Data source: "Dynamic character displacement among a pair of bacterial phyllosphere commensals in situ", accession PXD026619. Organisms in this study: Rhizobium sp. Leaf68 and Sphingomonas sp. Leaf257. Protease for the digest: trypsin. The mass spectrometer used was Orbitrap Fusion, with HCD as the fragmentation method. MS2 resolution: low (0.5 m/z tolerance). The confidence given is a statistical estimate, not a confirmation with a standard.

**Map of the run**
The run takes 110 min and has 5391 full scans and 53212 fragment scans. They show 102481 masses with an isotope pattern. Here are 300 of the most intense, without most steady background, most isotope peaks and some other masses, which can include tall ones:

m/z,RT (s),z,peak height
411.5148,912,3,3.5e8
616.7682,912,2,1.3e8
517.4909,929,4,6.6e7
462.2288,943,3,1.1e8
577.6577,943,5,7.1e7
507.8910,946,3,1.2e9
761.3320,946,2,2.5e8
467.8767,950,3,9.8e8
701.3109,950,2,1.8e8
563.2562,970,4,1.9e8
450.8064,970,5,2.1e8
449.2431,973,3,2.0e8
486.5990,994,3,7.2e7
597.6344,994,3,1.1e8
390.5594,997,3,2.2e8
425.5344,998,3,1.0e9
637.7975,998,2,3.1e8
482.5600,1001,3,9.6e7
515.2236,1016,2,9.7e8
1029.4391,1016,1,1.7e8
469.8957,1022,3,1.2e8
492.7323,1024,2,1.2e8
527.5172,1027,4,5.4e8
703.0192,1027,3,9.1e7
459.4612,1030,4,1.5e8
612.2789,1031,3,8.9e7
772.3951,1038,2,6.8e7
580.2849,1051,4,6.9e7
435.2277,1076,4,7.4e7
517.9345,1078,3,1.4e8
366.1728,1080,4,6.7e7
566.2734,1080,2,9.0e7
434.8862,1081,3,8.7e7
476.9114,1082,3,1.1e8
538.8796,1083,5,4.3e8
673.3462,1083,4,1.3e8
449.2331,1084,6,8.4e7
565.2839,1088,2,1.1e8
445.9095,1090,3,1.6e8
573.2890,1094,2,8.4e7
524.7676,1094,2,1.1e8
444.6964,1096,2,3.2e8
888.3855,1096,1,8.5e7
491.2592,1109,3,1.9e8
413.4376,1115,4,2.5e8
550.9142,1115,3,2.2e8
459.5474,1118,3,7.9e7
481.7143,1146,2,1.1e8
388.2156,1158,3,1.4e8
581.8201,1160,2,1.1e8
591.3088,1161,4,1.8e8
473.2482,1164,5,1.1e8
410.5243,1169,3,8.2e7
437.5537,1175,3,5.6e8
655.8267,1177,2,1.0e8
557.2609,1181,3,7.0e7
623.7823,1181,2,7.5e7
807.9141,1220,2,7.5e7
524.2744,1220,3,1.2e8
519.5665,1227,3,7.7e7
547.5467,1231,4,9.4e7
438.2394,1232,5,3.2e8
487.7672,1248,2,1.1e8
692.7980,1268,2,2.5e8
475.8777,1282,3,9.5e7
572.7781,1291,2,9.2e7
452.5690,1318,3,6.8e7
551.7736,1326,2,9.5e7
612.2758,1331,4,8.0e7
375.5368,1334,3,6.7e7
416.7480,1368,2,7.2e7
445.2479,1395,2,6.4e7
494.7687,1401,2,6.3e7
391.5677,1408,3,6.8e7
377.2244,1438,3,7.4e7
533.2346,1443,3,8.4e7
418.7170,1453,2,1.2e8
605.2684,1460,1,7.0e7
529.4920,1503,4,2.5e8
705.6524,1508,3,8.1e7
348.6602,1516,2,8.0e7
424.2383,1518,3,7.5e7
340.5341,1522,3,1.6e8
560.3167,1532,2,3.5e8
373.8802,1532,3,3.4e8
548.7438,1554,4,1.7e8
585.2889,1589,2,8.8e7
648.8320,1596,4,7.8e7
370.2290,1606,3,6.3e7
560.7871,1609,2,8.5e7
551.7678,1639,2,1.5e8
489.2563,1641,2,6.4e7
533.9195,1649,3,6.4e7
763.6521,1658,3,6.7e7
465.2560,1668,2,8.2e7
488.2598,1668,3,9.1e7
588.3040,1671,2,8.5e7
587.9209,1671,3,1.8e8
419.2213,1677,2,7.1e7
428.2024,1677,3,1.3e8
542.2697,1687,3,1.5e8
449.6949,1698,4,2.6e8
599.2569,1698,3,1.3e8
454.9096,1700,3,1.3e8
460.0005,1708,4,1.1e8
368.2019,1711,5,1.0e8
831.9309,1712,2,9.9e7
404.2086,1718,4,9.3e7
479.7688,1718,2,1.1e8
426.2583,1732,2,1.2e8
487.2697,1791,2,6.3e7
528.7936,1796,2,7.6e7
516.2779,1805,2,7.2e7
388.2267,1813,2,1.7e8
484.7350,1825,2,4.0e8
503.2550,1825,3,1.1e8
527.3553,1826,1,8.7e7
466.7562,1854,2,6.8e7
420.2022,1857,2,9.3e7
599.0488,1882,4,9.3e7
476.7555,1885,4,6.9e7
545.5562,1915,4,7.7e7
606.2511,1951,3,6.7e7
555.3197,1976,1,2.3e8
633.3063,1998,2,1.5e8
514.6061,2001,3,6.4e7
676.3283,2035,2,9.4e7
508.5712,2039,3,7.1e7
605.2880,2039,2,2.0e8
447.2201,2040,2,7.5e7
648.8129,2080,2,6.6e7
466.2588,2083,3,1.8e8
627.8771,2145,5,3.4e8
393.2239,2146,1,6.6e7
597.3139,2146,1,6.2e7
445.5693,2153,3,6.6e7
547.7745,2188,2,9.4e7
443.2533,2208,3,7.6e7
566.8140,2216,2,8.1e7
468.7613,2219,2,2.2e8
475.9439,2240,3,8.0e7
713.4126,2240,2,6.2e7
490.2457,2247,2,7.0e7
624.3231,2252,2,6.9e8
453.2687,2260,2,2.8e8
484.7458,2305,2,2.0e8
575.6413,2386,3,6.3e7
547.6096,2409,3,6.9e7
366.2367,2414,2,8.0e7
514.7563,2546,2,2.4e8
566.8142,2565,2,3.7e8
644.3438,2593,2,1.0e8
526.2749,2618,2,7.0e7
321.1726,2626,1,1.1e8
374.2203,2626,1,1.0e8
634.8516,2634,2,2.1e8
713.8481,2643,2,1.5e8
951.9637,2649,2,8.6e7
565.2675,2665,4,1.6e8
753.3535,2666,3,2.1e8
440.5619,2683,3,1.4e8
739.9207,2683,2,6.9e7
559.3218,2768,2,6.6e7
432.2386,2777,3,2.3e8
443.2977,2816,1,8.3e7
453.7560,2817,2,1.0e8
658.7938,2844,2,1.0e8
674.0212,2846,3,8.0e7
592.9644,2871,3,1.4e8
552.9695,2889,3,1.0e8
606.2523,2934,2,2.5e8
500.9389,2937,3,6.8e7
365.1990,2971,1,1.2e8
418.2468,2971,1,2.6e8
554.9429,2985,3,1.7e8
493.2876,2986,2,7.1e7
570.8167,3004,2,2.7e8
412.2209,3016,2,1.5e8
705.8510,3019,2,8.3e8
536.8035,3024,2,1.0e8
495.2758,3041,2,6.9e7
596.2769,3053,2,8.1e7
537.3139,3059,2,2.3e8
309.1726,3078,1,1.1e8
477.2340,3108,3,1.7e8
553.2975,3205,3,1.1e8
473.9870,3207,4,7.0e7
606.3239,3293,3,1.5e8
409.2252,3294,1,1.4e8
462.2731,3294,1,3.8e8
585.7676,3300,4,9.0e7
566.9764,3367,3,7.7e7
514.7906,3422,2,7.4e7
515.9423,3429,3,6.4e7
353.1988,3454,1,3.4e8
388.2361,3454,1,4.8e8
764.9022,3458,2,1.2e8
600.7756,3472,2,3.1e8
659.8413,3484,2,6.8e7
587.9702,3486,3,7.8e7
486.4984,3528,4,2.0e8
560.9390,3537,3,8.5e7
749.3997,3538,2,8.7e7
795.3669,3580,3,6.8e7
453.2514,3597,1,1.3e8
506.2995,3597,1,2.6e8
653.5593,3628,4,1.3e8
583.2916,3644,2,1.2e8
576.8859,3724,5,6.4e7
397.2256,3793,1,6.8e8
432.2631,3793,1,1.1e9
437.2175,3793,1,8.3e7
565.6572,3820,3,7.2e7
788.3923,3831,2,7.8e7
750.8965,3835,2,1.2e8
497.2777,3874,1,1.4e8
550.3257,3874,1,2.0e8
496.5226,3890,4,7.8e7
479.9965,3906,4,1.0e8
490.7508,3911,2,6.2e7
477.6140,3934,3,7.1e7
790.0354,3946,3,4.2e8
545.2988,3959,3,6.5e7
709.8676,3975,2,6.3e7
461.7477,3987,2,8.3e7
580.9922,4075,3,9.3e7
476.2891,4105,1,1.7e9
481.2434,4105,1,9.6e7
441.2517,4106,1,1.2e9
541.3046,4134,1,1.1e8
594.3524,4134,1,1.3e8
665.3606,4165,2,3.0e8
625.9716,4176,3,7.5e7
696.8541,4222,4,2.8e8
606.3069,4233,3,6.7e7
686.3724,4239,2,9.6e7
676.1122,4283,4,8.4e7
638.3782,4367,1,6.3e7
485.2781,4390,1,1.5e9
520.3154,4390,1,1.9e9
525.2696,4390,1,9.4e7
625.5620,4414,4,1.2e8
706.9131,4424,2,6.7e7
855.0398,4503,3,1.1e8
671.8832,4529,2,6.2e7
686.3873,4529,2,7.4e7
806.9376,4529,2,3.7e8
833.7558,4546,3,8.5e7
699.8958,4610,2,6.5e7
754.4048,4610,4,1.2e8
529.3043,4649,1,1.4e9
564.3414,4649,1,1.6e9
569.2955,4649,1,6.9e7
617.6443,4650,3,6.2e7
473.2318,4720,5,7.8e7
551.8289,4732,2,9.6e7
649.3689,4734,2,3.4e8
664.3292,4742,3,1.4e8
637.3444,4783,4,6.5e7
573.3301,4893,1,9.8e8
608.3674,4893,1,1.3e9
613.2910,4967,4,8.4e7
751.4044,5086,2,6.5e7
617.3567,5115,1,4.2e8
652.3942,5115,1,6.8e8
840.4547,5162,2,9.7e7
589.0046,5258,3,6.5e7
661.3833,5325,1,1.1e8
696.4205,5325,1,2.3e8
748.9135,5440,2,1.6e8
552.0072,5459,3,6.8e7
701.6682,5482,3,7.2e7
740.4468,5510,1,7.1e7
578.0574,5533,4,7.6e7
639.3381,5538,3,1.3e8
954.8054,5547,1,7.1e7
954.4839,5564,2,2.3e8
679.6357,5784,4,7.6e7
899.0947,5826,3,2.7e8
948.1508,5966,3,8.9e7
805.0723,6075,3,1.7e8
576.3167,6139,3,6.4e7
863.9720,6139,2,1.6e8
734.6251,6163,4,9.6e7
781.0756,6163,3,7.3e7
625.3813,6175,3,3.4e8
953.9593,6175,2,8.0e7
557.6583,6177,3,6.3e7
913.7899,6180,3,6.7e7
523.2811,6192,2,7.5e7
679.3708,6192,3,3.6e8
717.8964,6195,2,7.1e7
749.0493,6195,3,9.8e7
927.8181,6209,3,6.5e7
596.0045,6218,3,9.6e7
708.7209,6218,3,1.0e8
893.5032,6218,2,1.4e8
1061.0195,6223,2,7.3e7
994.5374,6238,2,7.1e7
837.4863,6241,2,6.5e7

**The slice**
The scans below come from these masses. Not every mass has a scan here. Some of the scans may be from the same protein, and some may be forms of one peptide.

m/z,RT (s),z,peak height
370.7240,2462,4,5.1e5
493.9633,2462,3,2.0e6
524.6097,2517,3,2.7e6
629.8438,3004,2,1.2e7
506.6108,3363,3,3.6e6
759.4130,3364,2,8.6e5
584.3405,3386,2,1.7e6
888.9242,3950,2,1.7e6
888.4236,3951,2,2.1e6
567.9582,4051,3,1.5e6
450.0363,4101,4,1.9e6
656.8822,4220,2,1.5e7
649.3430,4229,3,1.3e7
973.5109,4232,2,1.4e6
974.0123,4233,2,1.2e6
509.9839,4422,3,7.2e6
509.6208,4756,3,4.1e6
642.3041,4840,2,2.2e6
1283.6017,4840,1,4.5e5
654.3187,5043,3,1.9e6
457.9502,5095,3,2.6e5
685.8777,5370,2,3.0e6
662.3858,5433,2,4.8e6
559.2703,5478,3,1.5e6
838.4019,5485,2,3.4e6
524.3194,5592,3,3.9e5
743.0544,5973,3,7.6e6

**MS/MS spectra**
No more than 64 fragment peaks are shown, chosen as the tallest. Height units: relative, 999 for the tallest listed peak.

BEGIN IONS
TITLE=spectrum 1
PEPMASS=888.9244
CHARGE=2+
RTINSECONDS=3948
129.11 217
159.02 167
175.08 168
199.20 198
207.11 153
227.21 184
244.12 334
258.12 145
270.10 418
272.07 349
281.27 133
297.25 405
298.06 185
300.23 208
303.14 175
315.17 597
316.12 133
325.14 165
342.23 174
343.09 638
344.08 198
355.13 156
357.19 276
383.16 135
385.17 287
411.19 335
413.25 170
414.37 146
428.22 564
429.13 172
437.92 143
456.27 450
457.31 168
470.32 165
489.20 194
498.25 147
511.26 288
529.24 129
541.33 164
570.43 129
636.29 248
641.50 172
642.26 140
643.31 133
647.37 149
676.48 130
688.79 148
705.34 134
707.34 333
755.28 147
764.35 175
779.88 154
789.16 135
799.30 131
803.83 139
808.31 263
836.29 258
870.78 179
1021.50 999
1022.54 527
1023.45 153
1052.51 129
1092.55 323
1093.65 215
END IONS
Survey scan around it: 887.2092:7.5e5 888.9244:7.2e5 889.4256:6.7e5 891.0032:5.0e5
Peptide call: ADGVLIDAPC(cam)SGTGTWR selected as M+1 [high, 90%]
Source protein: RsmB/NOP family class I SAM-dependent RNA methyltransferase (N4G62_01195, A0ABU5LL48, Sphingomonas sanguinis)
Explained peaks: 175.08 -> y1, 244.12 -> b3, 315.17 -> a4, 325.14 -> b4-H2O, 343.09 -> b4, 456.27 -> b5, 457.31 -> b5 isotope, 511.26 -> y9++, 541.33 -> a6, 755.28 -> b8, 764.35 -> y7, 1021.50 -> y9, 1022.54 -> y9 isotope, 1092.55 -> y10, 1093.65 -> y10 isotope

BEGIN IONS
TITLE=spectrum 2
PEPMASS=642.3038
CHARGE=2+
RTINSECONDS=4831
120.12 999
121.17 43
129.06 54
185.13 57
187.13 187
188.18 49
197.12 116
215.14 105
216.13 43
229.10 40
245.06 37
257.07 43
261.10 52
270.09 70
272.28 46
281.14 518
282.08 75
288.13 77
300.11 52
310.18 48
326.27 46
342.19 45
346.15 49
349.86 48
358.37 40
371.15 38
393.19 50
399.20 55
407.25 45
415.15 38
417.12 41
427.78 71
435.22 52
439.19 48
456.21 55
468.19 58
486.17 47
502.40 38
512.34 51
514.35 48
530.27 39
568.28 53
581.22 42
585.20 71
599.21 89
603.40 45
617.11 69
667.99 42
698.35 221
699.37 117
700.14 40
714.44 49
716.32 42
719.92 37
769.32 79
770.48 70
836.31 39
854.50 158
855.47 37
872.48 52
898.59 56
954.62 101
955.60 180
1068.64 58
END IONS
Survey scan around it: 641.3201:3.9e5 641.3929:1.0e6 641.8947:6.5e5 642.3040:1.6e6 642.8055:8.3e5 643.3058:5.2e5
Peptide call: IADETSVSSLFD [high, 95%]
Source protein: Ribose-phosphate pyrophosphokinase (prs, A0ABU5LUZ1, Sphingomonas sanguinis)
Explained peaks: 120.12 -> imm F, 185.13 -> b2, 272.28 -> a3, 281.14 -> y2, 300.11 -> b3, 512.34 -> b5-H2O, 530.27 -> b5, 568.28 -> y5, 599.21 -> b6-H2O, 698.35 -> b7-H2O, 699.37 -> b7-H2O isotope, 716.32 -> b7, 872.48 -> b9-H2O

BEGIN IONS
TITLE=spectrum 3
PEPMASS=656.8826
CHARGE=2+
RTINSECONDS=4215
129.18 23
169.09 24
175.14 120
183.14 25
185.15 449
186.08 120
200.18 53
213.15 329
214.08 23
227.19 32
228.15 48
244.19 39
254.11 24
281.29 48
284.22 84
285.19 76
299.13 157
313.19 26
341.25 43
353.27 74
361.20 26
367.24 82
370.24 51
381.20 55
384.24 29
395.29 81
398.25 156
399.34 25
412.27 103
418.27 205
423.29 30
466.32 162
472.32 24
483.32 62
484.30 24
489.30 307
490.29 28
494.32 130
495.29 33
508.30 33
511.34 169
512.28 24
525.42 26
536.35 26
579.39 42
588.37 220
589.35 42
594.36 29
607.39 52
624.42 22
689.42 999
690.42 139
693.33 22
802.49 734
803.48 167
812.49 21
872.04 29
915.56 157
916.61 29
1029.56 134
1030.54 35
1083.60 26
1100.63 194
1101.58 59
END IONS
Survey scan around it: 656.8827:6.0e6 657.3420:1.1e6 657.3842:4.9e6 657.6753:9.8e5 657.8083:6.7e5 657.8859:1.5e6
Peptide call: LVANLITVAGADR [very high, 99%]
Source protein: Ribose-phosphate pyrophosphokinase (prs, A0ABU5LUZ1, Sphingomonas sanguinis)
Explained peaks: 175.14 -> y1, 185.15 -> a2, 213.15 -> b2, 284.22 -> b3, 361.20 -> y3, 370.24 -> a4, 381.20 -> b4-NH3, 398.25 -> b4, 399.34 -> b4 isotope, 418.27 -> y4, 472.32 -> y5-NH3, 483.32 -> a5, 489.30 -> y5, 490.29 -> y5 isotope, 494.32 -> b5-NH3, 495.29 -> b5-NH3 isotope, 511.34 -> b5, 512.28 -> b5 isotope, 588.37 -> y6, 589.35 -> y6 isotope, 607.39 -> b6-NH3, 624.42 -> b6, 689.42 -> y7, 690.42 -> y7 isotope, 802.49 -> y8, 803.48 -> y8 isotope, 915.56 -> y9, 916.61 -> y9 isotope, 1029.56 -> y10, 1030.54 -> y10 isotope, 1083.60 -> y11-NH3, 1100.63 -> y11, 1101.58 -> y11 isotope

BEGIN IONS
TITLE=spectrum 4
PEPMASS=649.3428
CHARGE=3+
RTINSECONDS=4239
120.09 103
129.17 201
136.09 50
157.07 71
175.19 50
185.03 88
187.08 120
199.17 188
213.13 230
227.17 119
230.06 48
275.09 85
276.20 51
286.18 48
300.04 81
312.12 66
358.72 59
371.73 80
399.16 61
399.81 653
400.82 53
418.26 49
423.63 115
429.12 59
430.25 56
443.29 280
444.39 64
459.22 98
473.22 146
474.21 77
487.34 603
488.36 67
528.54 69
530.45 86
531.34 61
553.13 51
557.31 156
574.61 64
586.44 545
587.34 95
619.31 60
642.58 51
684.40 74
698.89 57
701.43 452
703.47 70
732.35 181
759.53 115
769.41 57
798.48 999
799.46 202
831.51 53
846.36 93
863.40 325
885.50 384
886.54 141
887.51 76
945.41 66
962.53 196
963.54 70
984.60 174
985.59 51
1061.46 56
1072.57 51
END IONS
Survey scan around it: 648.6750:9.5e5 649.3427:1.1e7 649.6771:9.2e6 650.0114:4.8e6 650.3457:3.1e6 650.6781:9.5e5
Peptide call: FKNDNLMVVSPDVGGVVR [very high, 99%]
Source protein: Ribose-phosphate pyrophosphokinase (prs, A0ABU5LUZ1, Sphingomonas sanguinis)
Explained peaks: 120.09 -> imm F, 175.19 -> y1, 399.81 -> y8++, 443.29 -> y9++, 487.34 -> y5, 488.36 -> y5 isotope, 586.44 -> y6, 587.34 -> y6 isotope, 619.31 -> b5, 684.40 -> y7-NH3, 701.43 -> y7, 732.35 -> b6, 798.48 -> y8, 799.46 -> y8 isotope, 846.36 -> b7-NH3, 863.40 -> b7, 885.50 -> y9, 945.41 -> b8-NH3, 962.53 -> b8, 963.54 -> b8 isotope, 984.60 -> y10, 985.59 -> y10 isotope, 1061.46 -> b9

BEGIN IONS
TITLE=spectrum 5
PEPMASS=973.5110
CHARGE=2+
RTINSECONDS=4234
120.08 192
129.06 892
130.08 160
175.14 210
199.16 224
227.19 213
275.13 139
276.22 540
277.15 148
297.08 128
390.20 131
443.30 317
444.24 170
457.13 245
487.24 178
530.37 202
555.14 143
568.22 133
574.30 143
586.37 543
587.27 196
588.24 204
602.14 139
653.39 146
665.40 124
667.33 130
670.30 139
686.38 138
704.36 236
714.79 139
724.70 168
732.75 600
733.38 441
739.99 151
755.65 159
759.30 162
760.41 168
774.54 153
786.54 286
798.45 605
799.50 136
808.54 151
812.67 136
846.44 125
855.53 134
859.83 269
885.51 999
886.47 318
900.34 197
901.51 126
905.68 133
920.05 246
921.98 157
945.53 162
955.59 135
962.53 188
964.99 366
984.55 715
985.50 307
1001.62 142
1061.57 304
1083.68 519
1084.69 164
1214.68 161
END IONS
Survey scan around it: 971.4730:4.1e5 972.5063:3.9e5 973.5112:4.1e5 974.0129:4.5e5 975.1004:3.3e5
The same neutral mass as scan 4, at another charge and at about the same time. The peaks in common include that scan's b8, b9, y1, y6, y8, y9, y9++ and y10.
Peptide call: FKNDNLMVVSPDVGGVVR [very high, 99%]
Source protein: Ribose-phosphate pyrophosphokinase (prs, A0ABU5LUZ1, Sphingomonas sanguinis)
Explained peaks: 175.14 -> y1, 276.22 -> b2, 390.20 -> b3, 443.30 -> y9++, 487.24 -> b4-H2O or y5, 586.37 -> y6, 587.27 -> y6 isotope, 704.36 -> a6, 798.45 -> y8, 799.50 -> y8 isotope, 846.44 -> b7-NH3, 885.51 -> y9, 886.47 -> y9 isotope, 945.53 -> b8-NH3, 962.53 -> b8, 964.99 -> precursor-H2O++, 984.55 -> y10, 985.50 -> y10 isotope, 1061.57 -> b9, 1083.68 -> y11, 1084.69 -> y11 isotope, 1214.68 -> y12

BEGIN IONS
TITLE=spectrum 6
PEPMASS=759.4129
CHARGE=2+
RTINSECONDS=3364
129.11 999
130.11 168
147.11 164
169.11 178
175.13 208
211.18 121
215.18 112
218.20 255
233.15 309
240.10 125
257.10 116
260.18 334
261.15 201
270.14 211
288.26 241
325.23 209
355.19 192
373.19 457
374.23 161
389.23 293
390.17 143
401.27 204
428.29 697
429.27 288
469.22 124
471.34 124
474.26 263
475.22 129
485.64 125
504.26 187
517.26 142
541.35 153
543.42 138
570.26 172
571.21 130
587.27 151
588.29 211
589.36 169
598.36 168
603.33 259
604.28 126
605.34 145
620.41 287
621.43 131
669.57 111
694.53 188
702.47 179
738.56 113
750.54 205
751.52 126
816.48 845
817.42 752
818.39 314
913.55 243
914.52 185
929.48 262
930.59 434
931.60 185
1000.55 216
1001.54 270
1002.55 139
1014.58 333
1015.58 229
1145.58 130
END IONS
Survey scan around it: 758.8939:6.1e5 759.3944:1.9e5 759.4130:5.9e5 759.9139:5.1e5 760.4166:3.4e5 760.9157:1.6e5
Peptide call: MKLMTGNSNLPLAK [very high, 99%]
Source protein: Ribose-phosphate pyrophosphokinase (prs, A0ABU5LUZ1, Sphingomonas sanguinis)
Explained peaks: 129.11 -> y1-H2O, 147.11 -> y1, 218.20 -> y2, 260.18 -> b2, 355.19 -> b3-H2O, 373.19 -> b3, 374.23 -> b3 isotope, 428.29 -> y4, 504.26 -> b4, 541.35 -> y5, 587.27 -> b5-H2O, 588.29 -> b5-NH3, 605.34 -> b5, 750.54 -> precursor-H2O++, 913.55 -> y9, 1014.58 -> y10, 1015.58 -> y10 isotope, 1145.58 -> y11

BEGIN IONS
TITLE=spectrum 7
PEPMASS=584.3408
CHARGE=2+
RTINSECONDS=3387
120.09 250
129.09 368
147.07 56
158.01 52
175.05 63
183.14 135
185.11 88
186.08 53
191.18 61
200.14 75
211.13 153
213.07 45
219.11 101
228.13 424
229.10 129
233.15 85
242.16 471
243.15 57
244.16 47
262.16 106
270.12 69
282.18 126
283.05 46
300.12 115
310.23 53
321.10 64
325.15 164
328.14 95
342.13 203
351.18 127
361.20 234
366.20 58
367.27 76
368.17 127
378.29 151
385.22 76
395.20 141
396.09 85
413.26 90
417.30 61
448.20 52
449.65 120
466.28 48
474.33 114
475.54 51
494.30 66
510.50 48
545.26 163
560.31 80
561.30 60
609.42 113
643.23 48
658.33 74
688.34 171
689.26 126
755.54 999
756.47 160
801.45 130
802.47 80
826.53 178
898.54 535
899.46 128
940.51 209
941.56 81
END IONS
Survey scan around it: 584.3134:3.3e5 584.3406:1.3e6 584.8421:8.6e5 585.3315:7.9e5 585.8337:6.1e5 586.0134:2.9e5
Peptide call: LNNAPLAIVDK [very high, 99%]
Source protein: Ribose-phosphate pyrophosphokinase (prs, A0ABU5LUZ1, Sphingomonas sanguinis)
Explained peaks: 129.09 -> y1-H2O, 147.07 -> y1, 200.14 -> a2, 211.13 -> b2-NH3, 228.13 -> b2, 262.16 -> y2, 325.15 -> b3-NH3, 342.13 -> b3, 361.20 -> y3, 378.29 -> y7++, 385.22 -> a4, 395.20 -> b4-H2O, 413.26 -> b4, 474.33 -> y4, 545.26 -> y5, 658.33 -> y6, 755.54 -> y7, 756.47 -> y7 isotope, 826.53 -> y8, 940.51 -> y9, 941.56 -> y9 isotope

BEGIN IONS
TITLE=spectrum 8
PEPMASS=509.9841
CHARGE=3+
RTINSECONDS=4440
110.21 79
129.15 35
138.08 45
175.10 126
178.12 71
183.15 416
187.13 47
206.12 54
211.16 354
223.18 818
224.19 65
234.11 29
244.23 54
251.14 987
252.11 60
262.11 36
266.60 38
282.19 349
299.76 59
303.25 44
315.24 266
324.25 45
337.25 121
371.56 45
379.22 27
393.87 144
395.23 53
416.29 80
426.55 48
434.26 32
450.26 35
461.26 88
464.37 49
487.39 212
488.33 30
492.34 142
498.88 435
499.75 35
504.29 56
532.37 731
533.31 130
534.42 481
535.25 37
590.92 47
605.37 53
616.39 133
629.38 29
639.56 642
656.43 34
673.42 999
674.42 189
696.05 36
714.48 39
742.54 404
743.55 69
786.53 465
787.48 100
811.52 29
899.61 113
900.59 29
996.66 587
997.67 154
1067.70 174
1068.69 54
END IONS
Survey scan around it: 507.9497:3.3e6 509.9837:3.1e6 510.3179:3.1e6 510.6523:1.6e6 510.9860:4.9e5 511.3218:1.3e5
Peptide call: HLPIAPLLGEAIKR [very high, 99%]
Source protein: Ribose-phosphate pyrophosphokinase (prs, A0ABU5LUZ1, Sphingomonas sanguinis)
Explained peaks: 175.10 -> y1, 223.18 -> a2, 244.23 -> y4++, 251.14 -> b2, 303.25 -> y2, 315.24 -> b6++, 337.25 -> y6++, 393.87 -> y7++, 416.29 -> y3, 450.26 -> y8++, 461.26 -> b4, 487.39 -> y4, 488.33 -> y4 isotope, 498.88 -> y9++, 532.37 -> b5, 533.31 -> b5 isotope, 534.42 -> y10++, 590.92 -> y11++, 616.39 -> y5, 629.38 -> b6, 639.56 -> y12++, 656.43 -> y6-NH3, 673.42 -> y6, 674.42 -> y6 isotope, 696.05 -> y13++, 742.54 -> b7, 743.55 -> b7 isotope, 786.53 -> y7, 787.48 -> y7 isotope, 899.61 -> y8, 900.59 -> y8 isotope, 996.66 -> y9, 997.67 -> y9 isotope, 1067.70 -> y10, 1068.69 -> y10 isotope

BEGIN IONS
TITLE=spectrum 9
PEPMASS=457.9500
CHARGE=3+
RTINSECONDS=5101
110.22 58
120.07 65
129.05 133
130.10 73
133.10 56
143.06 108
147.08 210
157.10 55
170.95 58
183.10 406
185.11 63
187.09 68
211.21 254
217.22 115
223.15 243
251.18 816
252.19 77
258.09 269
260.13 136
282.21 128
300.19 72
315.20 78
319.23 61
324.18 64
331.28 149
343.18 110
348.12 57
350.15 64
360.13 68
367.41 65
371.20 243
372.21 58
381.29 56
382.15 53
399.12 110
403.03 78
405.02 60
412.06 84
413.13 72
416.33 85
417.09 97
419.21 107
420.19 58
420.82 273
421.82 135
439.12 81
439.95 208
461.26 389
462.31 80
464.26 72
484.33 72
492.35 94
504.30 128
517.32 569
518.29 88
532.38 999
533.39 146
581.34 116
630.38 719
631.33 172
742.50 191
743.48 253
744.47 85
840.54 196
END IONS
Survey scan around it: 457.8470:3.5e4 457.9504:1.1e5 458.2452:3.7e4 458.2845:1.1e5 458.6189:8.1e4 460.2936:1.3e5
Relative to scan 8, the neutral mass is about 156.10 Da lighter. The peaks in common include that scan's b2, b4, b5, b6++ and b7. Moved by the same mass: that scan's y2 to 147.08 (y1 here), y3 to 260.13 (y2 here), y4 to 331.28 (y3 here), y6 to 517.32 (y5 here), y7 to 630.38 (y6 here).
Peptide call: HLPIAPLLGEAIK [very high, 99%]
Source protein: Ribose-phosphate pyrophosphokinase (prs, A0ABU5LUZ1, Sphingomonas sanguinis)
Explained peaks: 147.08 -> y1, 223.15 -> a2, 251.18 -> b2, 260.13 -> y2, 315.20 -> b6++, 331.28 -> y3, 348.12 -> b3, 420.82 -> y8++, 461.26 -> b4, 462.31 -> b4 isotope, 517.32 -> y5, 518.29 -> y5 isotope, 532.38 -> b5, 533.39 -> b5 isotope, 630.38 -> y6, 631.33 -> y6 isotope, 742.50 -> b7, 743.48 -> y7, 744.47 -> y7 isotope, 840.54 -> y8

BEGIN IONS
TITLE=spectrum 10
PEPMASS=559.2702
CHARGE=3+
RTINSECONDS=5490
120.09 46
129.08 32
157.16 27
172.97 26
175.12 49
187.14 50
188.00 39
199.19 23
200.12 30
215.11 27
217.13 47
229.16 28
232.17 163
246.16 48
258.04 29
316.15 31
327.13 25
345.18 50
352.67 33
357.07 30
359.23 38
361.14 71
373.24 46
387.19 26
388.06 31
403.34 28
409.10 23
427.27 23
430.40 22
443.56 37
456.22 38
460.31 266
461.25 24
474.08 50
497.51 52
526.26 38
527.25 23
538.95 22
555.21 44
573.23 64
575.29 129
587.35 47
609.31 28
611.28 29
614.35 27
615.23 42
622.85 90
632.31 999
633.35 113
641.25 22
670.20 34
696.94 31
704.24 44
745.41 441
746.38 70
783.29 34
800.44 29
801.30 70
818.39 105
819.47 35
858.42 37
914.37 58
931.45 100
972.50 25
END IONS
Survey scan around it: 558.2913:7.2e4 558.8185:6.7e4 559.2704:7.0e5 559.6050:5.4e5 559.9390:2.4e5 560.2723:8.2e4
Peptide call: AGESEVMNIIGDVEGR [very high, 99%]
Source protein: Ribose-phosphate pyrophosphokinase (prs, A0ABU5LUZ1, Sphingomonas sanguinis)
Explained peaks: 129.08 -> b2, 157.16 -> y1-H2O, 175.12 -> y1, 215.11 -> y2-NH3, 232.17 -> y2, 258.04 -> b3, 327.13 -> b4-H2O, 345.18 -> b4, 361.14 -> y3, 456.22 -> b5-H2O, 460.31 -> y4, 461.25 -> y4 isotope, 555.21 -> b6-H2O, 573.23 -> b6, 575.29 -> y5, 632.31 -> y6, 633.35 -> y6 isotope, 704.24 -> b7, 745.41 -> y7, 746.38 -> y7 isotope, 818.39 -> b8, 819.47 -> b8 isotope, 858.42 -> y8, 931.45 -> b9, 972.50 -> y9

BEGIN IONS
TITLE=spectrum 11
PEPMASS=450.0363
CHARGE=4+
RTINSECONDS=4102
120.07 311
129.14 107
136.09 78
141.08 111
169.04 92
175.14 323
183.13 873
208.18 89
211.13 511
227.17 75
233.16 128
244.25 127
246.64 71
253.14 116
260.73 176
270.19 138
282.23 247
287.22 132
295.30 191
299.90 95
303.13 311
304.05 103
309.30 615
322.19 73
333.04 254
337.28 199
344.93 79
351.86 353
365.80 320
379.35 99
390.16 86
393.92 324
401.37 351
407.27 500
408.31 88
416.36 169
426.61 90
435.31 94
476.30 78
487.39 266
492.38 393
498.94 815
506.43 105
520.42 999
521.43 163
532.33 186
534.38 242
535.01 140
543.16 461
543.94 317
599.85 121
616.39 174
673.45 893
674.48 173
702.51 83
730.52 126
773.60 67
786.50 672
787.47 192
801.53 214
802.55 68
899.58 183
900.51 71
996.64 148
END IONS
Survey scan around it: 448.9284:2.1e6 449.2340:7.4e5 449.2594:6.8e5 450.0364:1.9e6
Against scan 8, this peptide measures about 269.19 Da heavier. The peaks in common include that scan's y5, y6, y6++, y7, y8, y9, y9++ and y10++. Shifted by that mass: that scan's b2 to 520.42 (b4 here), b4 to 730.52 (b6 here), b5 to 801.53 (b7 here).
Peptide call: IRHLPIAPLLGEAIKR [very high, 99%]
Source protein: Ribose-phosphate pyrophosphokinase (prs, A0ABU5LUZ1, Sphingomonas sanguinis)
Explained peaks: 136.09 -> b2++, 175.14 -> y1, 244.25 -> y4++, 260.73 -> b4++, 270.19 -> b2, 303.13 -> y2, 309.30 -> b5++, 333.04 -> y9+++, 337.28 -> y6++, 365.80 -> b6++, 379.35 -> a3, 401.37 -> b7++, 407.27 -> b3, 408.31 -> b3 isotope, 416.36 -> y3, 487.39 -> y4, 498.94 -> y9++, 506.43 -> b9++, 520.42 -> b4, 521.43 -> b4 isotope, 534.38 -> y10++, 616.39 -> y5, 673.45 -> y6, 674.48 -> y6 isotope, 702.51 -> a6, 730.52 -> b6, 773.60 -> a7, 786.50 -> y7, 787.47 -> y7 isotope, 801.53 -> b7, 802.55 -> b7 isotope, 899.58 -> y8, 900.51 -> y8 isotope, 996.64 -> y9

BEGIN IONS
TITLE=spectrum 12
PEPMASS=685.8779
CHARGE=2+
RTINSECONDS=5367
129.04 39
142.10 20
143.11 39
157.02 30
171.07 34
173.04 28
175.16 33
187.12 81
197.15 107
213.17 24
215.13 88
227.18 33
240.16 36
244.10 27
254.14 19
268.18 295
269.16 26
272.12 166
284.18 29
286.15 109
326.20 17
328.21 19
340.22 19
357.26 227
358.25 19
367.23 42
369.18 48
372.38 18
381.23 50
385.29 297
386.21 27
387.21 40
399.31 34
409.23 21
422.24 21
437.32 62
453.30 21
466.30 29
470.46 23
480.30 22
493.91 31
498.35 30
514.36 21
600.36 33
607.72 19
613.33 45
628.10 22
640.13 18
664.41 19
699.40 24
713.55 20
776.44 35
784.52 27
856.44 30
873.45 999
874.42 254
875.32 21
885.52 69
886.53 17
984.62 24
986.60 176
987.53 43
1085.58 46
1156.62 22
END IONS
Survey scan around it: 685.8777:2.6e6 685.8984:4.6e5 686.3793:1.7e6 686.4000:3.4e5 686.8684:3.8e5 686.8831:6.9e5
Peptide call: ITAVIPYFGYAR [high, 95%]
Source protein: Ribose-phosphate pyrophosphokinase (prs, A0ABU5LUZ1, Sphingomonas sanguinis)
Explained peaks: 175.16 -> y1, 187.12 -> a2, 197.15 -> b2-H2O, 215.13 -> b2, 268.18 -> b3-H2O, 286.15 -> b3, 357.26 -> a4, 367.23 -> b4-H2O, 385.29 -> b4, 386.21 -> b4 isotope, 409.23 -> y3, 437.32 -> y7++, 466.30 -> y4, 470.46 -> a5, 480.30 -> b5-H2O, 493.91 -> y8++, 498.35 -> b5, 613.33 -> y5, 776.44 -> y6, 856.44 -> y7-NH3, 873.45 -> y7, 874.42 -> y7 isotope, 986.60 -> y8, 987.53 -> y8 isotope, 1085.58 -> y9, 1156.62 -> y10

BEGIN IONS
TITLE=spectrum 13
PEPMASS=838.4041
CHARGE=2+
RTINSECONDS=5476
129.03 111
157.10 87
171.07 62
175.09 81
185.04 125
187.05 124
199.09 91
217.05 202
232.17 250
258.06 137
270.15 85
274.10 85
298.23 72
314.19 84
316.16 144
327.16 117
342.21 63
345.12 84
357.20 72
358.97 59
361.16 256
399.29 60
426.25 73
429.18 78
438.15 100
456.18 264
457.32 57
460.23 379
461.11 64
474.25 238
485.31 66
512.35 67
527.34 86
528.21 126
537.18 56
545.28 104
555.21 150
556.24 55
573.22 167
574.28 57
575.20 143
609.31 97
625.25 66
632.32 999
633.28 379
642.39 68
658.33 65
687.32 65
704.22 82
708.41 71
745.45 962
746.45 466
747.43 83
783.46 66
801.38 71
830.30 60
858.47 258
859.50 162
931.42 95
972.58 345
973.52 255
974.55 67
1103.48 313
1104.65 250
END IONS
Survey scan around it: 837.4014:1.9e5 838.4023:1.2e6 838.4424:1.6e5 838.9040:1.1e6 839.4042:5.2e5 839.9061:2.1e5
The same neutral mass as scan 10, in a different charge state and at about the same time. The peaks in common include scan 10's y2, y3, y4, y5, y6, y7, y8 and y9.
Peptide call: AGESEVMNIIGDVEGR [very high, 99%]
Source protein: Ribose-phosphate pyrophosphokinase (prs, A0ABU5LUZ1, Sphingomonas sanguinis)
Explained peaks: 129.03 -> b2, 157.10 -> y1-H2O, 175.09 -> y1, 232.17 -> y2, 258.06 -> b3, 327.16 -> b4-H2O, 345.12 -> b4, 361.16 -> y3, 456.18 -> b5-H2O, 457.32 -> b5-H2O isotope, 460.23 -> y4, 461.11 -> y4 isotope, 474.25 -> b5, 545.28 -> a6, 555.21 -> b6-H2O, 573.22 -> b6, 574.28 -> b6 isotope, 575.20 -> y5, 632.32 -> y6, 633.28 -> y6 isotope, 704.22 -> b7, 745.45 -> y7, 746.45 -> y7 isotope, 801.38 -> b8-NH3, 858.47 -> y8, 859.50 -> y8 isotope, 931.42 -> b9, 972.58 -> y9, 973.52 -> y9 isotope, 1103.48 -> y10, 1104.65 -> y10 isotope

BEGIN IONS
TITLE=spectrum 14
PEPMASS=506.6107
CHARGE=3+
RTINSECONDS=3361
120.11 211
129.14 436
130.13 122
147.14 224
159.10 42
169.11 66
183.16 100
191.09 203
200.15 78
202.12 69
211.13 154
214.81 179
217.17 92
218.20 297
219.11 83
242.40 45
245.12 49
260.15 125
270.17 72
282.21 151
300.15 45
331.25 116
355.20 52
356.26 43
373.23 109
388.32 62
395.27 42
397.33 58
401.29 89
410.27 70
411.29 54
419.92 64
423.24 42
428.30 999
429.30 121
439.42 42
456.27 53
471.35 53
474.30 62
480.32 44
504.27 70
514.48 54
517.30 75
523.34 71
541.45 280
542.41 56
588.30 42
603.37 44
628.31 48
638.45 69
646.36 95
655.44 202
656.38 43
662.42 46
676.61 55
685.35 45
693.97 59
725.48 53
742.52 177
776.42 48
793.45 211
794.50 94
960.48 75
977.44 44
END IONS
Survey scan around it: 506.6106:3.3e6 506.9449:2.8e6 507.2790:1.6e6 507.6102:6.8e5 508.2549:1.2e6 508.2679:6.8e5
Same neutral mass as scan 6, in a different charge state and at about the same time. The peaks in common include scan 6's b2, b3, b4, y1, y2, y4 and y5.
Peptide call: MKLMTGNSNLPLAK [very high, 99%]
Source protein: Ribose-phosphate pyrophosphokinase (prs, A0ABU5LUZ1, Sphingomonas sanguinis)
Explained peaks: 129.14 -> y1-H2O, 147.14 -> y1, 200.15 -> y2-H2O, 214.81 -> y4++, 218.20 -> y2, 260.15 -> b2, 331.25 -> y3, 355.20 -> b3-H2O, 373.23 -> b3, 410.27 -> y4-H2O, 428.30 -> y4, 429.30 -> y4 isotope, 504.27 -> b4, 523.34 -> y5-H2O, 541.45 -> y5, 542.41 -> y5 isotope, 588.30 -> b5-NH3, 638.45 -> y6-NH3, 655.44 -> y6, 656.38 -> y6 isotope, 662.42 -> b6, 693.97 -> y13++, 725.48 -> y7-NH3, 742.52 -> y7, 776.42 -> b7, 960.48 -> b9-NH3, 977.44 -> b9

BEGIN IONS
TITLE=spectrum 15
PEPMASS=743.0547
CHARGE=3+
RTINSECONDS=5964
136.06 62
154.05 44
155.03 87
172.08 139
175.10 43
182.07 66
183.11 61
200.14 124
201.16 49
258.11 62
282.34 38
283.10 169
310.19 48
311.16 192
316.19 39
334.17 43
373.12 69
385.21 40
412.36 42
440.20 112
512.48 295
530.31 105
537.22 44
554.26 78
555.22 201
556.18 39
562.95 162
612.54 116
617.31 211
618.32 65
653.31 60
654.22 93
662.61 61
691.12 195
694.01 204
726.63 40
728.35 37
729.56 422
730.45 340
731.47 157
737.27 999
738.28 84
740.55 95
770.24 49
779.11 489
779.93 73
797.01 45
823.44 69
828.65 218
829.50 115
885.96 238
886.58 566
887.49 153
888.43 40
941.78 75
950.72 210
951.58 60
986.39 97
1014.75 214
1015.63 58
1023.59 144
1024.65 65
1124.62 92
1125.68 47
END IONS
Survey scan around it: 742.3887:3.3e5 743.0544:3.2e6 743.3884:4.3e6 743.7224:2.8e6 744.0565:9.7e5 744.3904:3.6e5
Peptide call: QAGAEDVVAYVTHGVLSGGAVAR [very high, 99%]
Source protein: Ribose-phosphate pyrophosphokinase (prs, A0ABU5LUZ1, Sphingomonas sanguinis)
Explained peaks: 136.06 -> imm Y, 172.08 -> a2, 175.10 -> y1, 182.07 -> b2-H2O, 200.14 -> b2, 310.19 -> b4-H2O, 311.16 -> b4-NH3, 440.20 -> b5-NH3, 512.48 -> y11++, 530.31 -> y6, 555.22 -> b6-NH3, 556.18 -> b6-NH3 isotope, 562.95 -> y12++, 612.54 -> y13++, 617.31 -> y7, 618.32 -> y7 isotope, 653.31 -> b7-H2O, 654.22 -> b7-NH3, 694.01 -> y14++, 729.56 -> y15++, 730.45 -> y8, 731.47 -> y8 isotope, 737.27 -> precursor-H2O+++, 740.55 -> b15-H2O++, 779.11 -> y16++, 797.01 -> b16-H2O++, 823.44 -> b9-H2O, 828.65 -> y17++, 829.50 -> y9, 885.96 -> y18++, 886.58 -> y10, 887.49 -> y10 isotope, 950.72 -> y19++, 986.39 -> b10-H2O or y20++, 1014.75 -> y21++, 1023.59 -> y11, 1024.65 -> y11 isotope, 1124.62 -> y12, 1125.68 -> y12 isotope

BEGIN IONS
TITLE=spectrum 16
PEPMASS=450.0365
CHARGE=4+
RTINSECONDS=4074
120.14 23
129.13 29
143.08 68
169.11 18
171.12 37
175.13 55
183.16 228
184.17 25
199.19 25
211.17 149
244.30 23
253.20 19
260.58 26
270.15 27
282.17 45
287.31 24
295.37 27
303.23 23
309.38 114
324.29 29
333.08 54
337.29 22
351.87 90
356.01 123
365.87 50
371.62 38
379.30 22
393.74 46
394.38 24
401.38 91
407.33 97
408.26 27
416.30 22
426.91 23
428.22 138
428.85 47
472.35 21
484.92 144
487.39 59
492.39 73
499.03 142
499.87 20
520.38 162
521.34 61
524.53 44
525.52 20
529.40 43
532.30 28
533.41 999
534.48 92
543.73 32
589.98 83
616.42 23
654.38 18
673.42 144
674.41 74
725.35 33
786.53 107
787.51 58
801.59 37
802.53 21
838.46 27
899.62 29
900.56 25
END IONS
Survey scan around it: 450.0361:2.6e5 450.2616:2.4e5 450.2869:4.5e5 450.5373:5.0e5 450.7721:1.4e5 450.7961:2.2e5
Same precursor as scan 11 and at about the same time. Shared peaks include that scan's y2, y3, y4, y5, y6, y7, y8 and y9++.
Peptide call: IRHLPIAPLLGEAIKR [very high, 99%]
Source protein: Ribose-phosphate pyrophosphokinase (prs, A0ABU5LUZ1, Sphingomonas sanguinis)
Explained peaks: 175.13 -> y1, 270.15 -> b2, 303.23 -> y2, 309.38 -> b5++, 379.30 -> a3, 401.38 -> b7++, 407.33 -> b3, 408.26 -> b3 isotope, 416.30 -> y3, 487.39 -> y4, 499.03 -> y9++, 520.38 -> b4, 521.34 -> b4 isotope, 616.42 -> y5, 673.42 -> y6, 674.41 -> y6 isotope, 786.53 -> y7, 787.51 -> y7 isotope, 801.59 -> b7, 802.53 -> b7 isotope, 899.62 -> y8

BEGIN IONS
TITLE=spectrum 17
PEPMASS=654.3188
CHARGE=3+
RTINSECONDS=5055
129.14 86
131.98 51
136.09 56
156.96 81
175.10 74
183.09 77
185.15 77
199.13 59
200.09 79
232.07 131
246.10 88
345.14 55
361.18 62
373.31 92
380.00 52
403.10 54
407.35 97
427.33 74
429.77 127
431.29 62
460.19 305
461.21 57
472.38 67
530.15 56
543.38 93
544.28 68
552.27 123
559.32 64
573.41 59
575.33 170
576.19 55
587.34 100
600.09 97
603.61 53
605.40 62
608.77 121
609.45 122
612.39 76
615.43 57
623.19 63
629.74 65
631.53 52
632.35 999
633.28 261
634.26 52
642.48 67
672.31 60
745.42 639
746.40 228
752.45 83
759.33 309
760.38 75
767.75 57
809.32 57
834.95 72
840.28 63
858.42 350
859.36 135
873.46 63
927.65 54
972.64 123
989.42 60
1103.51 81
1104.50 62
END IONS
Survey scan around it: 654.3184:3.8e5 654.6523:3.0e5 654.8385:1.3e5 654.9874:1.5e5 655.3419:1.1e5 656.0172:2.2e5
Against scan 13, this peptide measures about 285.14 Da heavier. Recurring here: that scan's y1, y2, y3, y4, y5, y6, y7 and y9. Moved by the same mass: that scan's b5 to 759.33 (b7 here), b7 to 989.42 (b9 here).
Peptide call: ERAGESEVMNIIGDVEGR [very high, 99%]
Source protein: Ribose-phosphate pyrophosphokinase (prs, A0ABU5LUZ1, Sphingomonas sanguinis)
Explained peaks: 175.10 -> y1, 232.07 -> y2, 361.18 -> y3, 373.31 -> y7++, 429.77 -> b8++ or y8++, 460.19 -> y4, 461.21 -> y4 isotope, 552.27 -> y10++ or b10++, 575.33 -> y5, 576.19 -> y5 isotope, 600.09 -> b11-H2O++, 608.77 -> b11++, 612.39 -> b6-H2O, 632.35 -> y6, 633.28 -> y6 isotope, 745.42 -> y7, 746.40 -> y7 isotope, 759.33 -> b7, 760.38 -> b7 isotope, 858.42 -> y8 or b8, 972.64 -> y9, 989.42 -> b9, 1103.51 -> b10 or y10

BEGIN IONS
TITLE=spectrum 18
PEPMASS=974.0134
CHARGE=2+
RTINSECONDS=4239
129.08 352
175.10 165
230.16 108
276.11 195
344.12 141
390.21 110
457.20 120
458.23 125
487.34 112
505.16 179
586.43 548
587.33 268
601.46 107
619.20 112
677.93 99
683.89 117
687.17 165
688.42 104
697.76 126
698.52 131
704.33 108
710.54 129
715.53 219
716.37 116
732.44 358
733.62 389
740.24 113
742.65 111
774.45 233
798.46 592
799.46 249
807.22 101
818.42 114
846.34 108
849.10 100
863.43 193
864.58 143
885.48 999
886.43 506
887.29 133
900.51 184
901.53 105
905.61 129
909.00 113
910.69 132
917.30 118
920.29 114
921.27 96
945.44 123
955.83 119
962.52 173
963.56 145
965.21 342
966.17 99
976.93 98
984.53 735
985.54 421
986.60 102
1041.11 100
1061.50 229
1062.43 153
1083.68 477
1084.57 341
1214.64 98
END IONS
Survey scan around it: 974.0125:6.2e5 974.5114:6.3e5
Peptide call: FKNDNLMVVSPDVGGVVR selected as M+1 [very high, 99%]
Source protein: Ribose-phosphate pyrophosphokinase (prs, A0ABU5LUZ1, Sphingomonas sanguinis)
Explained peaks: 175.10 -> y1, 276.11 -> b2, 390.21 -> b3, 487.34 -> y5, 505.16 -> b4, 586.43 -> y6, 587.33 -> y6 isotope, 619.20 -> b5, 704.33 -> a6, 732.44 -> b6, 798.46 -> y8, 799.46 -> y8 isotope, 846.34 -> b7-NH3, 863.43 -> b7, 885.48 -> y9, 886.43 -> y9 isotope, 945.44 -> b8-NH3, 962.52 -> b8, 984.53 -> y10, 985.54 -> y10 isotope, 1061.50 -> b9, 1062.43 -> b9 isotope, 1083.68 -> y11, 1084.57 -> y11 isotope, 1214.64 -> y12

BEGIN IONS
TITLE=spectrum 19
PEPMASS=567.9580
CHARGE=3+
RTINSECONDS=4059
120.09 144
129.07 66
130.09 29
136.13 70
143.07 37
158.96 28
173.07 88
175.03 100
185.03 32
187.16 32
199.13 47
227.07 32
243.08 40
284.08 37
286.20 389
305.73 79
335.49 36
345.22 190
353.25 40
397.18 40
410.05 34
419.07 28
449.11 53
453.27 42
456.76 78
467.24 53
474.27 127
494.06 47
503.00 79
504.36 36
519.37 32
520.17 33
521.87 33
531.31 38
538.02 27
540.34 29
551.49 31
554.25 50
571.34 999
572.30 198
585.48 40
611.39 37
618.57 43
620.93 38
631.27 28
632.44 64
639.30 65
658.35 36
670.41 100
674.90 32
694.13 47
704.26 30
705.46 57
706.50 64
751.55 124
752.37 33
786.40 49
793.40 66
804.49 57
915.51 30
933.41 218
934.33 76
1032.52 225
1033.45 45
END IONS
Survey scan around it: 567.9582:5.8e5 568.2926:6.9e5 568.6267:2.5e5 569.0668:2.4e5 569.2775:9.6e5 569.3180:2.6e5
Peptide call: unidentified

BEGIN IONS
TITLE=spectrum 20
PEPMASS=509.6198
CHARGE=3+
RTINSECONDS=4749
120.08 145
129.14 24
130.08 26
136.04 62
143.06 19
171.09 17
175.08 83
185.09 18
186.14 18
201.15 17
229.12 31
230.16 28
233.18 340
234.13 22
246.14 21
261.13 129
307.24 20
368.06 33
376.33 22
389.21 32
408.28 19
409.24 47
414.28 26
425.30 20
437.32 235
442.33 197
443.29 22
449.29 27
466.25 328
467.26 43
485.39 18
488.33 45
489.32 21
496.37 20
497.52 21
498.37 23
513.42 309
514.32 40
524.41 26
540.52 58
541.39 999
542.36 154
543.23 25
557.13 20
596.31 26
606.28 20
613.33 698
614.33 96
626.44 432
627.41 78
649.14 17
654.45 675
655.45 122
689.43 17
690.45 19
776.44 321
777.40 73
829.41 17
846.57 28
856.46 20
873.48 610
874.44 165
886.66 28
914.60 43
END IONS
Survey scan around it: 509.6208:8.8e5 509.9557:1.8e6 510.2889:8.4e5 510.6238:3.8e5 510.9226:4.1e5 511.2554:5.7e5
Against scan 12, the neutral mass is about 156.10 Da heavier. The peaks in common include that scan's y1, y3, y4, y5, y6, y7 and y7++. Shifted by that mass: that scan's b3 to 442.33 (b4 here), b4 to 541.39 (b5 here), b5 to 654.45 (b6 here).
Peptide call: RITAVIPYFGYAR [high, 95%]
Source protein: Ribose-phosphate pyrophosphokinase (prs, A0ABU5LUZ1, Sphingomonas sanguinis)
Explained peaks: 120.08 -> imm F, 129.14 -> a1, 136.04 -> imm Y, 175.08 -> y1, 229.12 -> y2-NH3, 246.14 -> y2, 376.33 -> b7++, 409.24 -> y3, 414.28 -> a4, 425.30 -> b4-NH3, 437.32 -> y7++, 442.33 -> b4, 443.29 -> b4 isotope, 466.25 -> y4, 467.26 -> y4 isotope, 513.42 -> a5, 524.41 -> b5-NH3, 541.39 -> b5, 542.36 -> b5 isotope, 596.31 -> y5-NH3, 613.33 -> y5, 614.33 -> y5 isotope, 654.45 -> b6, 655.45 -> b6 isotope, 776.44 -> y6, 777.40 -> y6 isotope, 873.48 -> y7, 874.44 -> y7 isotope, 914.60 -> b8

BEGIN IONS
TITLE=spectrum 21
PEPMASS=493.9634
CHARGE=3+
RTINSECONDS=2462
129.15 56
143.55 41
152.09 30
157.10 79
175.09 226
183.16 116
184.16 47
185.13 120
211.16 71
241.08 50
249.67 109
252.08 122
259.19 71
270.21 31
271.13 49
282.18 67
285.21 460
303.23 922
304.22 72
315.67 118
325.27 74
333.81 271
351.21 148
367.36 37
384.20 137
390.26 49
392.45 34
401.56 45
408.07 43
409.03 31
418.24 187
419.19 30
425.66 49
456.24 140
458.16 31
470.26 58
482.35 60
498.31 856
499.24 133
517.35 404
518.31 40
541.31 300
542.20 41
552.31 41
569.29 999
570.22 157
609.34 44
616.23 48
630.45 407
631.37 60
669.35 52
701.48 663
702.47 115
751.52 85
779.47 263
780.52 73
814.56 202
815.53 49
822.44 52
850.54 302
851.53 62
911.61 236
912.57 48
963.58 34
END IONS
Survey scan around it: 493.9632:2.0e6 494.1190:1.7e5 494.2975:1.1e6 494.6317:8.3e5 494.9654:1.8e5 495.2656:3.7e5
Peptide call: RLNNAPLAIVDKR [very high, 99%]
Source protein: Ribose-phosphate pyrophosphokinase (prs, A0ABU5LUZ1, Sphingomonas sanguinis)
Explained peaks: 129.15 -> a1, 157.10 -> y1-H2O, 175.09 -> y1, 249.67 -> b4++, 259.19 -> y4++, 270.21 -> b2, 285.21 -> y2-H2O or b5++, 303.23 -> y2, 315.67 -> y5++, 333.81 -> b6++, 351.21 -> y6++, 384.20 -> b3, 390.26 -> b7++, 418.24 -> y3, 419.19 -> y3 isotope, 456.24 -> y8++, 482.35 -> b9++, 498.31 -> b4, 499.24 -> b4 isotope, 517.35 -> y4, 518.31 -> y4 isotope, 541.31 -> a5, 552.31 -> b5-NH3, 569.29 -> b5, 570.22 -> b5 isotope, 630.45 -> y5, 631.37 -> y5 isotope, 701.48 -> y6, 702.47 -> y6 isotope, 751.52 -> a7, 779.47 -> b7, 780.52 -> b7 isotope, 814.56 -> y7, 815.53 -> y7 isotope, 850.54 -> b8, 851.53 -> b8 isotope, 911.61 -> y8, 912.57 -> y8 isotope, 963.58 -> b9

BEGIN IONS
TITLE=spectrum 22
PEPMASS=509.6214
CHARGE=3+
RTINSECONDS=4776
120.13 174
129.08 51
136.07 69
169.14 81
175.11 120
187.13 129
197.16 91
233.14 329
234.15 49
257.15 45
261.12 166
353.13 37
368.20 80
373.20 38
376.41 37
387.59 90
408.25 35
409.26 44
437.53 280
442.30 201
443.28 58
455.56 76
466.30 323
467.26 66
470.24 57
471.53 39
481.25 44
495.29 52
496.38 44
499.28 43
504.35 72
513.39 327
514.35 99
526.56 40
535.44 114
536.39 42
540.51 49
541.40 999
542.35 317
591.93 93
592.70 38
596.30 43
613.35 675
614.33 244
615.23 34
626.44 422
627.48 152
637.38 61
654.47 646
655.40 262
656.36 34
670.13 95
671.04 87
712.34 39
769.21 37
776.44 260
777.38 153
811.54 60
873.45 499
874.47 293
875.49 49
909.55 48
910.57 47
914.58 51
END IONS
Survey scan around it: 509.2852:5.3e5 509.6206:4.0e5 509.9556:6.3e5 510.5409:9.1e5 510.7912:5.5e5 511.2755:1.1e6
Same precursor as scan 20 and at about the same time. Shared peaks include scan 20's b8, y1, y3, y4, y5, y6, y7 and y7++.
Peptide call: RITAVIPYFGYAR [high, 95%]
Source protein: Ribose-phosphate pyrophosphokinase (prs, A0ABU5LUZ1, Sphingomonas sanguinis)
Explained peaks: 120.13 -> imm F, 129.08 -> a1, 136.07 -> imm Y, 175.11 -> y1, 376.41 -> b7++, 409.26 -> y3, 437.53 -> y7++, 442.30 -> b4, 443.28 -> b4 isotope, 466.30 -> y4, 467.26 -> y4 isotope, 513.39 -> a5, 541.40 -> b5, 542.35 -> b5 isotope, 596.30 -> y5-NH3, 613.35 -> y5, 614.33 -> y5 isotope, 654.47 -> b6, 655.40 -> b6 isotope, 776.44 -> y6, 777.38 -> y6 isotope, 873.45 -> y7, 874.47 -> y7 isotope, 914.58 -> b8

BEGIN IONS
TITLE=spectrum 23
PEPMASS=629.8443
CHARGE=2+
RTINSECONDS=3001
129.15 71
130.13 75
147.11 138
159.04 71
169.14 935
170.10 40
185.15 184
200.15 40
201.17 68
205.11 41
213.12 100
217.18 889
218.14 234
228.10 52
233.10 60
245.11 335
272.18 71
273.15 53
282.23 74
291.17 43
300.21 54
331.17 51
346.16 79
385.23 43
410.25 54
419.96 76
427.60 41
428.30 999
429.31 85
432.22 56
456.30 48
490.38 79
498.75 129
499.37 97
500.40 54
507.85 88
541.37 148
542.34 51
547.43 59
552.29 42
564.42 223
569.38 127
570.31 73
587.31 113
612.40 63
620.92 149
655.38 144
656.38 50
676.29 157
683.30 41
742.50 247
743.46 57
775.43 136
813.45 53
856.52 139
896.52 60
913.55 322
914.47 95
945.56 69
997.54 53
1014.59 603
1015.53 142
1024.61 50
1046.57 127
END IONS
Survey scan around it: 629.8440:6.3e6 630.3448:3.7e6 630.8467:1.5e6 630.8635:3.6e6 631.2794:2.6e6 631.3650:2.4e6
Relative to scan 14, the neutral mass is about 259.14 Da lighter. The peaks in common include that scan's y1, y2, y3, y4, y5, y6 and y7. Shifted by that mass: that scan's b4 to 245.11 (b2 here).
Peptide call: LMTGNSNLPLAK [very high, 99%]
Source protein: Ribose-phosphate pyrophosphokinase (prs, A0ABU5LUZ1, Sphingomonas sanguinis)
Explained peaks: 129.15 -> y1-H2O, 130.13 -> y1-NH3, 147.11 -> y1, 200.15 -> y2-H2O, 201.17 -> y2-NH3, 217.18 -> a2, 218.14 -> y2, 245.11 -> b2, 331.17 -> y3, 346.16 -> b3, 385.23 -> b4-H2O, 410.25 -> y4-H2O, 428.30 -> y4, 429.31 -> y4 isotope, 498.75 -> y10-H2O++, 507.85 -> y10++, 541.37 -> y5, 542.34 -> y5 isotope, 564.42 -> y11-H2O++, 587.31 -> b6-NH3, 620.92 -> precursor-H2O++, 655.38 -> y6, 656.38 -> y6 isotope, 742.50 -> y7, 743.46 -> y7 isotope, 813.45 -> b8-H2O, 856.52 -> y8, 896.52 -> y9-NH3, 913.55 -> y9, 914.47 -> y9 isotope, 997.54 -> y10-NH3, 1014.59 -> y10, 1015.53 -> y10 isotope, 1024.61 -> b10-NH3

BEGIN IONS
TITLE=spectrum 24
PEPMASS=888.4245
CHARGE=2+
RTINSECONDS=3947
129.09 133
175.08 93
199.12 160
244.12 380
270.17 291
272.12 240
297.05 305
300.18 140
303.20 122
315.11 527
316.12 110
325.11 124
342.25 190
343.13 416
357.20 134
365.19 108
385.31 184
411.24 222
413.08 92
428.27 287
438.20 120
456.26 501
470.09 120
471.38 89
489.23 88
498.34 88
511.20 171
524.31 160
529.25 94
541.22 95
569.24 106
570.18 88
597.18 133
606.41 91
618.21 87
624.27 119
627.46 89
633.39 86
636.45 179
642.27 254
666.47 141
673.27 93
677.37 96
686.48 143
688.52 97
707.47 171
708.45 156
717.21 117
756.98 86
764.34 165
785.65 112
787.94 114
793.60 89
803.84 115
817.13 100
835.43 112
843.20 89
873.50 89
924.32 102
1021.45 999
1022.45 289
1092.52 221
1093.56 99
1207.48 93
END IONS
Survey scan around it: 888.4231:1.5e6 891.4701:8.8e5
Peptide call: ADGVLIDAPC(cam)SGTGTWR [very high, 99%]
Source protein: RsmB/NOP family class I SAM-dependent RNA methyltransferase (N4G62_01195, A0ABU5LL48, Sphingomonas sanguinis)
Explained peaks: 175.08 -> y1, 244.12 -> b3, 315.11 -> a4, 325.11 -> b4-H2O, 343.13 -> b4, 428.27 -> a5, 438.20 -> b5-H2O, 456.26 -> b5, 511.20 -> y9++, 569.24 -> b6, 677.37 -> y6, 764.34 -> y7, 924.32 -> y8, 1021.45 -> y9, 1022.45 -> y9 isotope, 1092.52 -> y10, 1093.56 -> y10 isotope, 1207.48 -> y11

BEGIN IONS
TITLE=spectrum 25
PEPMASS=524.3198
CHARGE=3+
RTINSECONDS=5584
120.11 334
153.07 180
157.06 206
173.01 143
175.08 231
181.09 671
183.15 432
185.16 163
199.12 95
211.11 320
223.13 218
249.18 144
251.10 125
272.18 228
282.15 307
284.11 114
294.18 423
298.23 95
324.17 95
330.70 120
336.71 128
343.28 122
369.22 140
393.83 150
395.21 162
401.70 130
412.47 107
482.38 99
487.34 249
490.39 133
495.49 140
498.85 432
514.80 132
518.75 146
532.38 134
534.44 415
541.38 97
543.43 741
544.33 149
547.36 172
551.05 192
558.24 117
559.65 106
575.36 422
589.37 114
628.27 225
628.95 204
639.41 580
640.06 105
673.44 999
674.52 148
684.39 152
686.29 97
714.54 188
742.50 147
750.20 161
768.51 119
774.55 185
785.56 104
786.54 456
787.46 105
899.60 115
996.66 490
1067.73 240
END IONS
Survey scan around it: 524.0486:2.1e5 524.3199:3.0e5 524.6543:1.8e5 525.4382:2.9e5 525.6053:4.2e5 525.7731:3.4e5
Relative to scan 8, this peptide measures about 43.01 Da heavier. Shared peaks include that scan's y6, y7, y8, y9, y9++, y10, y10++ and y12++. Moved by the same mass, divided by the ion's charge: that scan's b2 to 294.18, b5 to 575.36, b6++ to 336.71, b7 to 785.56.
Peptide call: (carb)-HLPIAPLLGEAIKR [high, 85%]
Source protein: Ribose-phosphate pyrophosphokinase (prs, A0ABU5LUZ1, Sphingomonas sanguinis)
Explained peaks: 153.07 -> a1, 175.08 -> y1, 181.09 -> b1, 294.18 -> b2, 336.71 -> b6++, 487.34 -> y4, 498.85 -> y9++, 534.44 -> y10++, 547.36 -> a5, 575.36 -> b5, 639.41 -> y12++, 673.44 -> y6, 674.52 -> y6 isotope, 785.56 -> b7, 786.54 -> y7, 787.46 -> y7 isotope, 899.60 -> y8, 996.66 -> y9, 1067.73 -> y10

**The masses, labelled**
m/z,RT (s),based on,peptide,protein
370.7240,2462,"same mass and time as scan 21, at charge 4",RLNNAPLAIVDKR,prs
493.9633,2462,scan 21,RLNNAPLAIVDKR,prs
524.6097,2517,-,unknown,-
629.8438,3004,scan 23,LMTGNSNLPLAK,prs
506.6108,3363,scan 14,MKLMTGNSNLPLAK,prs
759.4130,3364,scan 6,MKLMTGNSNLPLAK,prs
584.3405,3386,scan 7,LNNAPLAIVDK,prs
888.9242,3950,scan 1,ADGVLIDAPC(cam)SGTGTWR selected as M+1,RsmB/NOP family class I SAM-dependent RNA methyltransferase (A0ABU5LL48)
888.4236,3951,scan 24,ADGVLIDAPC(cam)SGTGTWR,RsmB/NOP family class I SAM-dependent RNA methyltransferase (A0ABU5LL48)
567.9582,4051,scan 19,unknown,-
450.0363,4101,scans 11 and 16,IRHLPIAPLLGEAIKR,prs
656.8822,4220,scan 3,LVANLITVAGADR,prs
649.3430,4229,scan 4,FKNDNLMVVSPDVGGVVR,prs
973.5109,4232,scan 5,FKNDNLMVVSPDVGGVVR,prs
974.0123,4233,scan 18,FKNDNLMVVSPDVGGVVR selected as M+1,prs
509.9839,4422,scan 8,HLPIAPLLGEAIKR,prs
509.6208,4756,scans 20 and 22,RITAVIPYFGYAR,prs
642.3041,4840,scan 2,IADETSVSSLFD,prs
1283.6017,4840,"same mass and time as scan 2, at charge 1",IADETSVSSLFD,prs
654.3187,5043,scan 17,ERAGESEVMNIIGDVEGR,prs
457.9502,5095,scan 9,HLPIAPLLGEAIK,prs
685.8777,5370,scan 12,ITAVIPYFGYAR,prs
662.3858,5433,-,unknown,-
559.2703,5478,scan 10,AGESEVMNIIGDVEGR,prs
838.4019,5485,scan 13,AGESEVMNIIGDVEGR,prs
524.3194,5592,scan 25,(carb)-HLPIAPLLGEAIKR,prs
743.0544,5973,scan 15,QAGAEDVVAYVTHGVLSGGAVAR,prs

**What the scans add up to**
- Scans 2, 3, 4, 5, 6, 7, 8, 9, 10, 11, 12, 13, 14, 15, 16, 17, 18, 20, 21, 22, 23 and 25: 15 peptides of Ribose-phosphate pyrophosphokinase (prs, A0ABU5LUZ1, Sphingomonas sanguinis). These scans cover residues 1-14, 81-93, 108-120, 156-173, 180-192, 194-211, 235-257 and 284-311 of its 311 residues.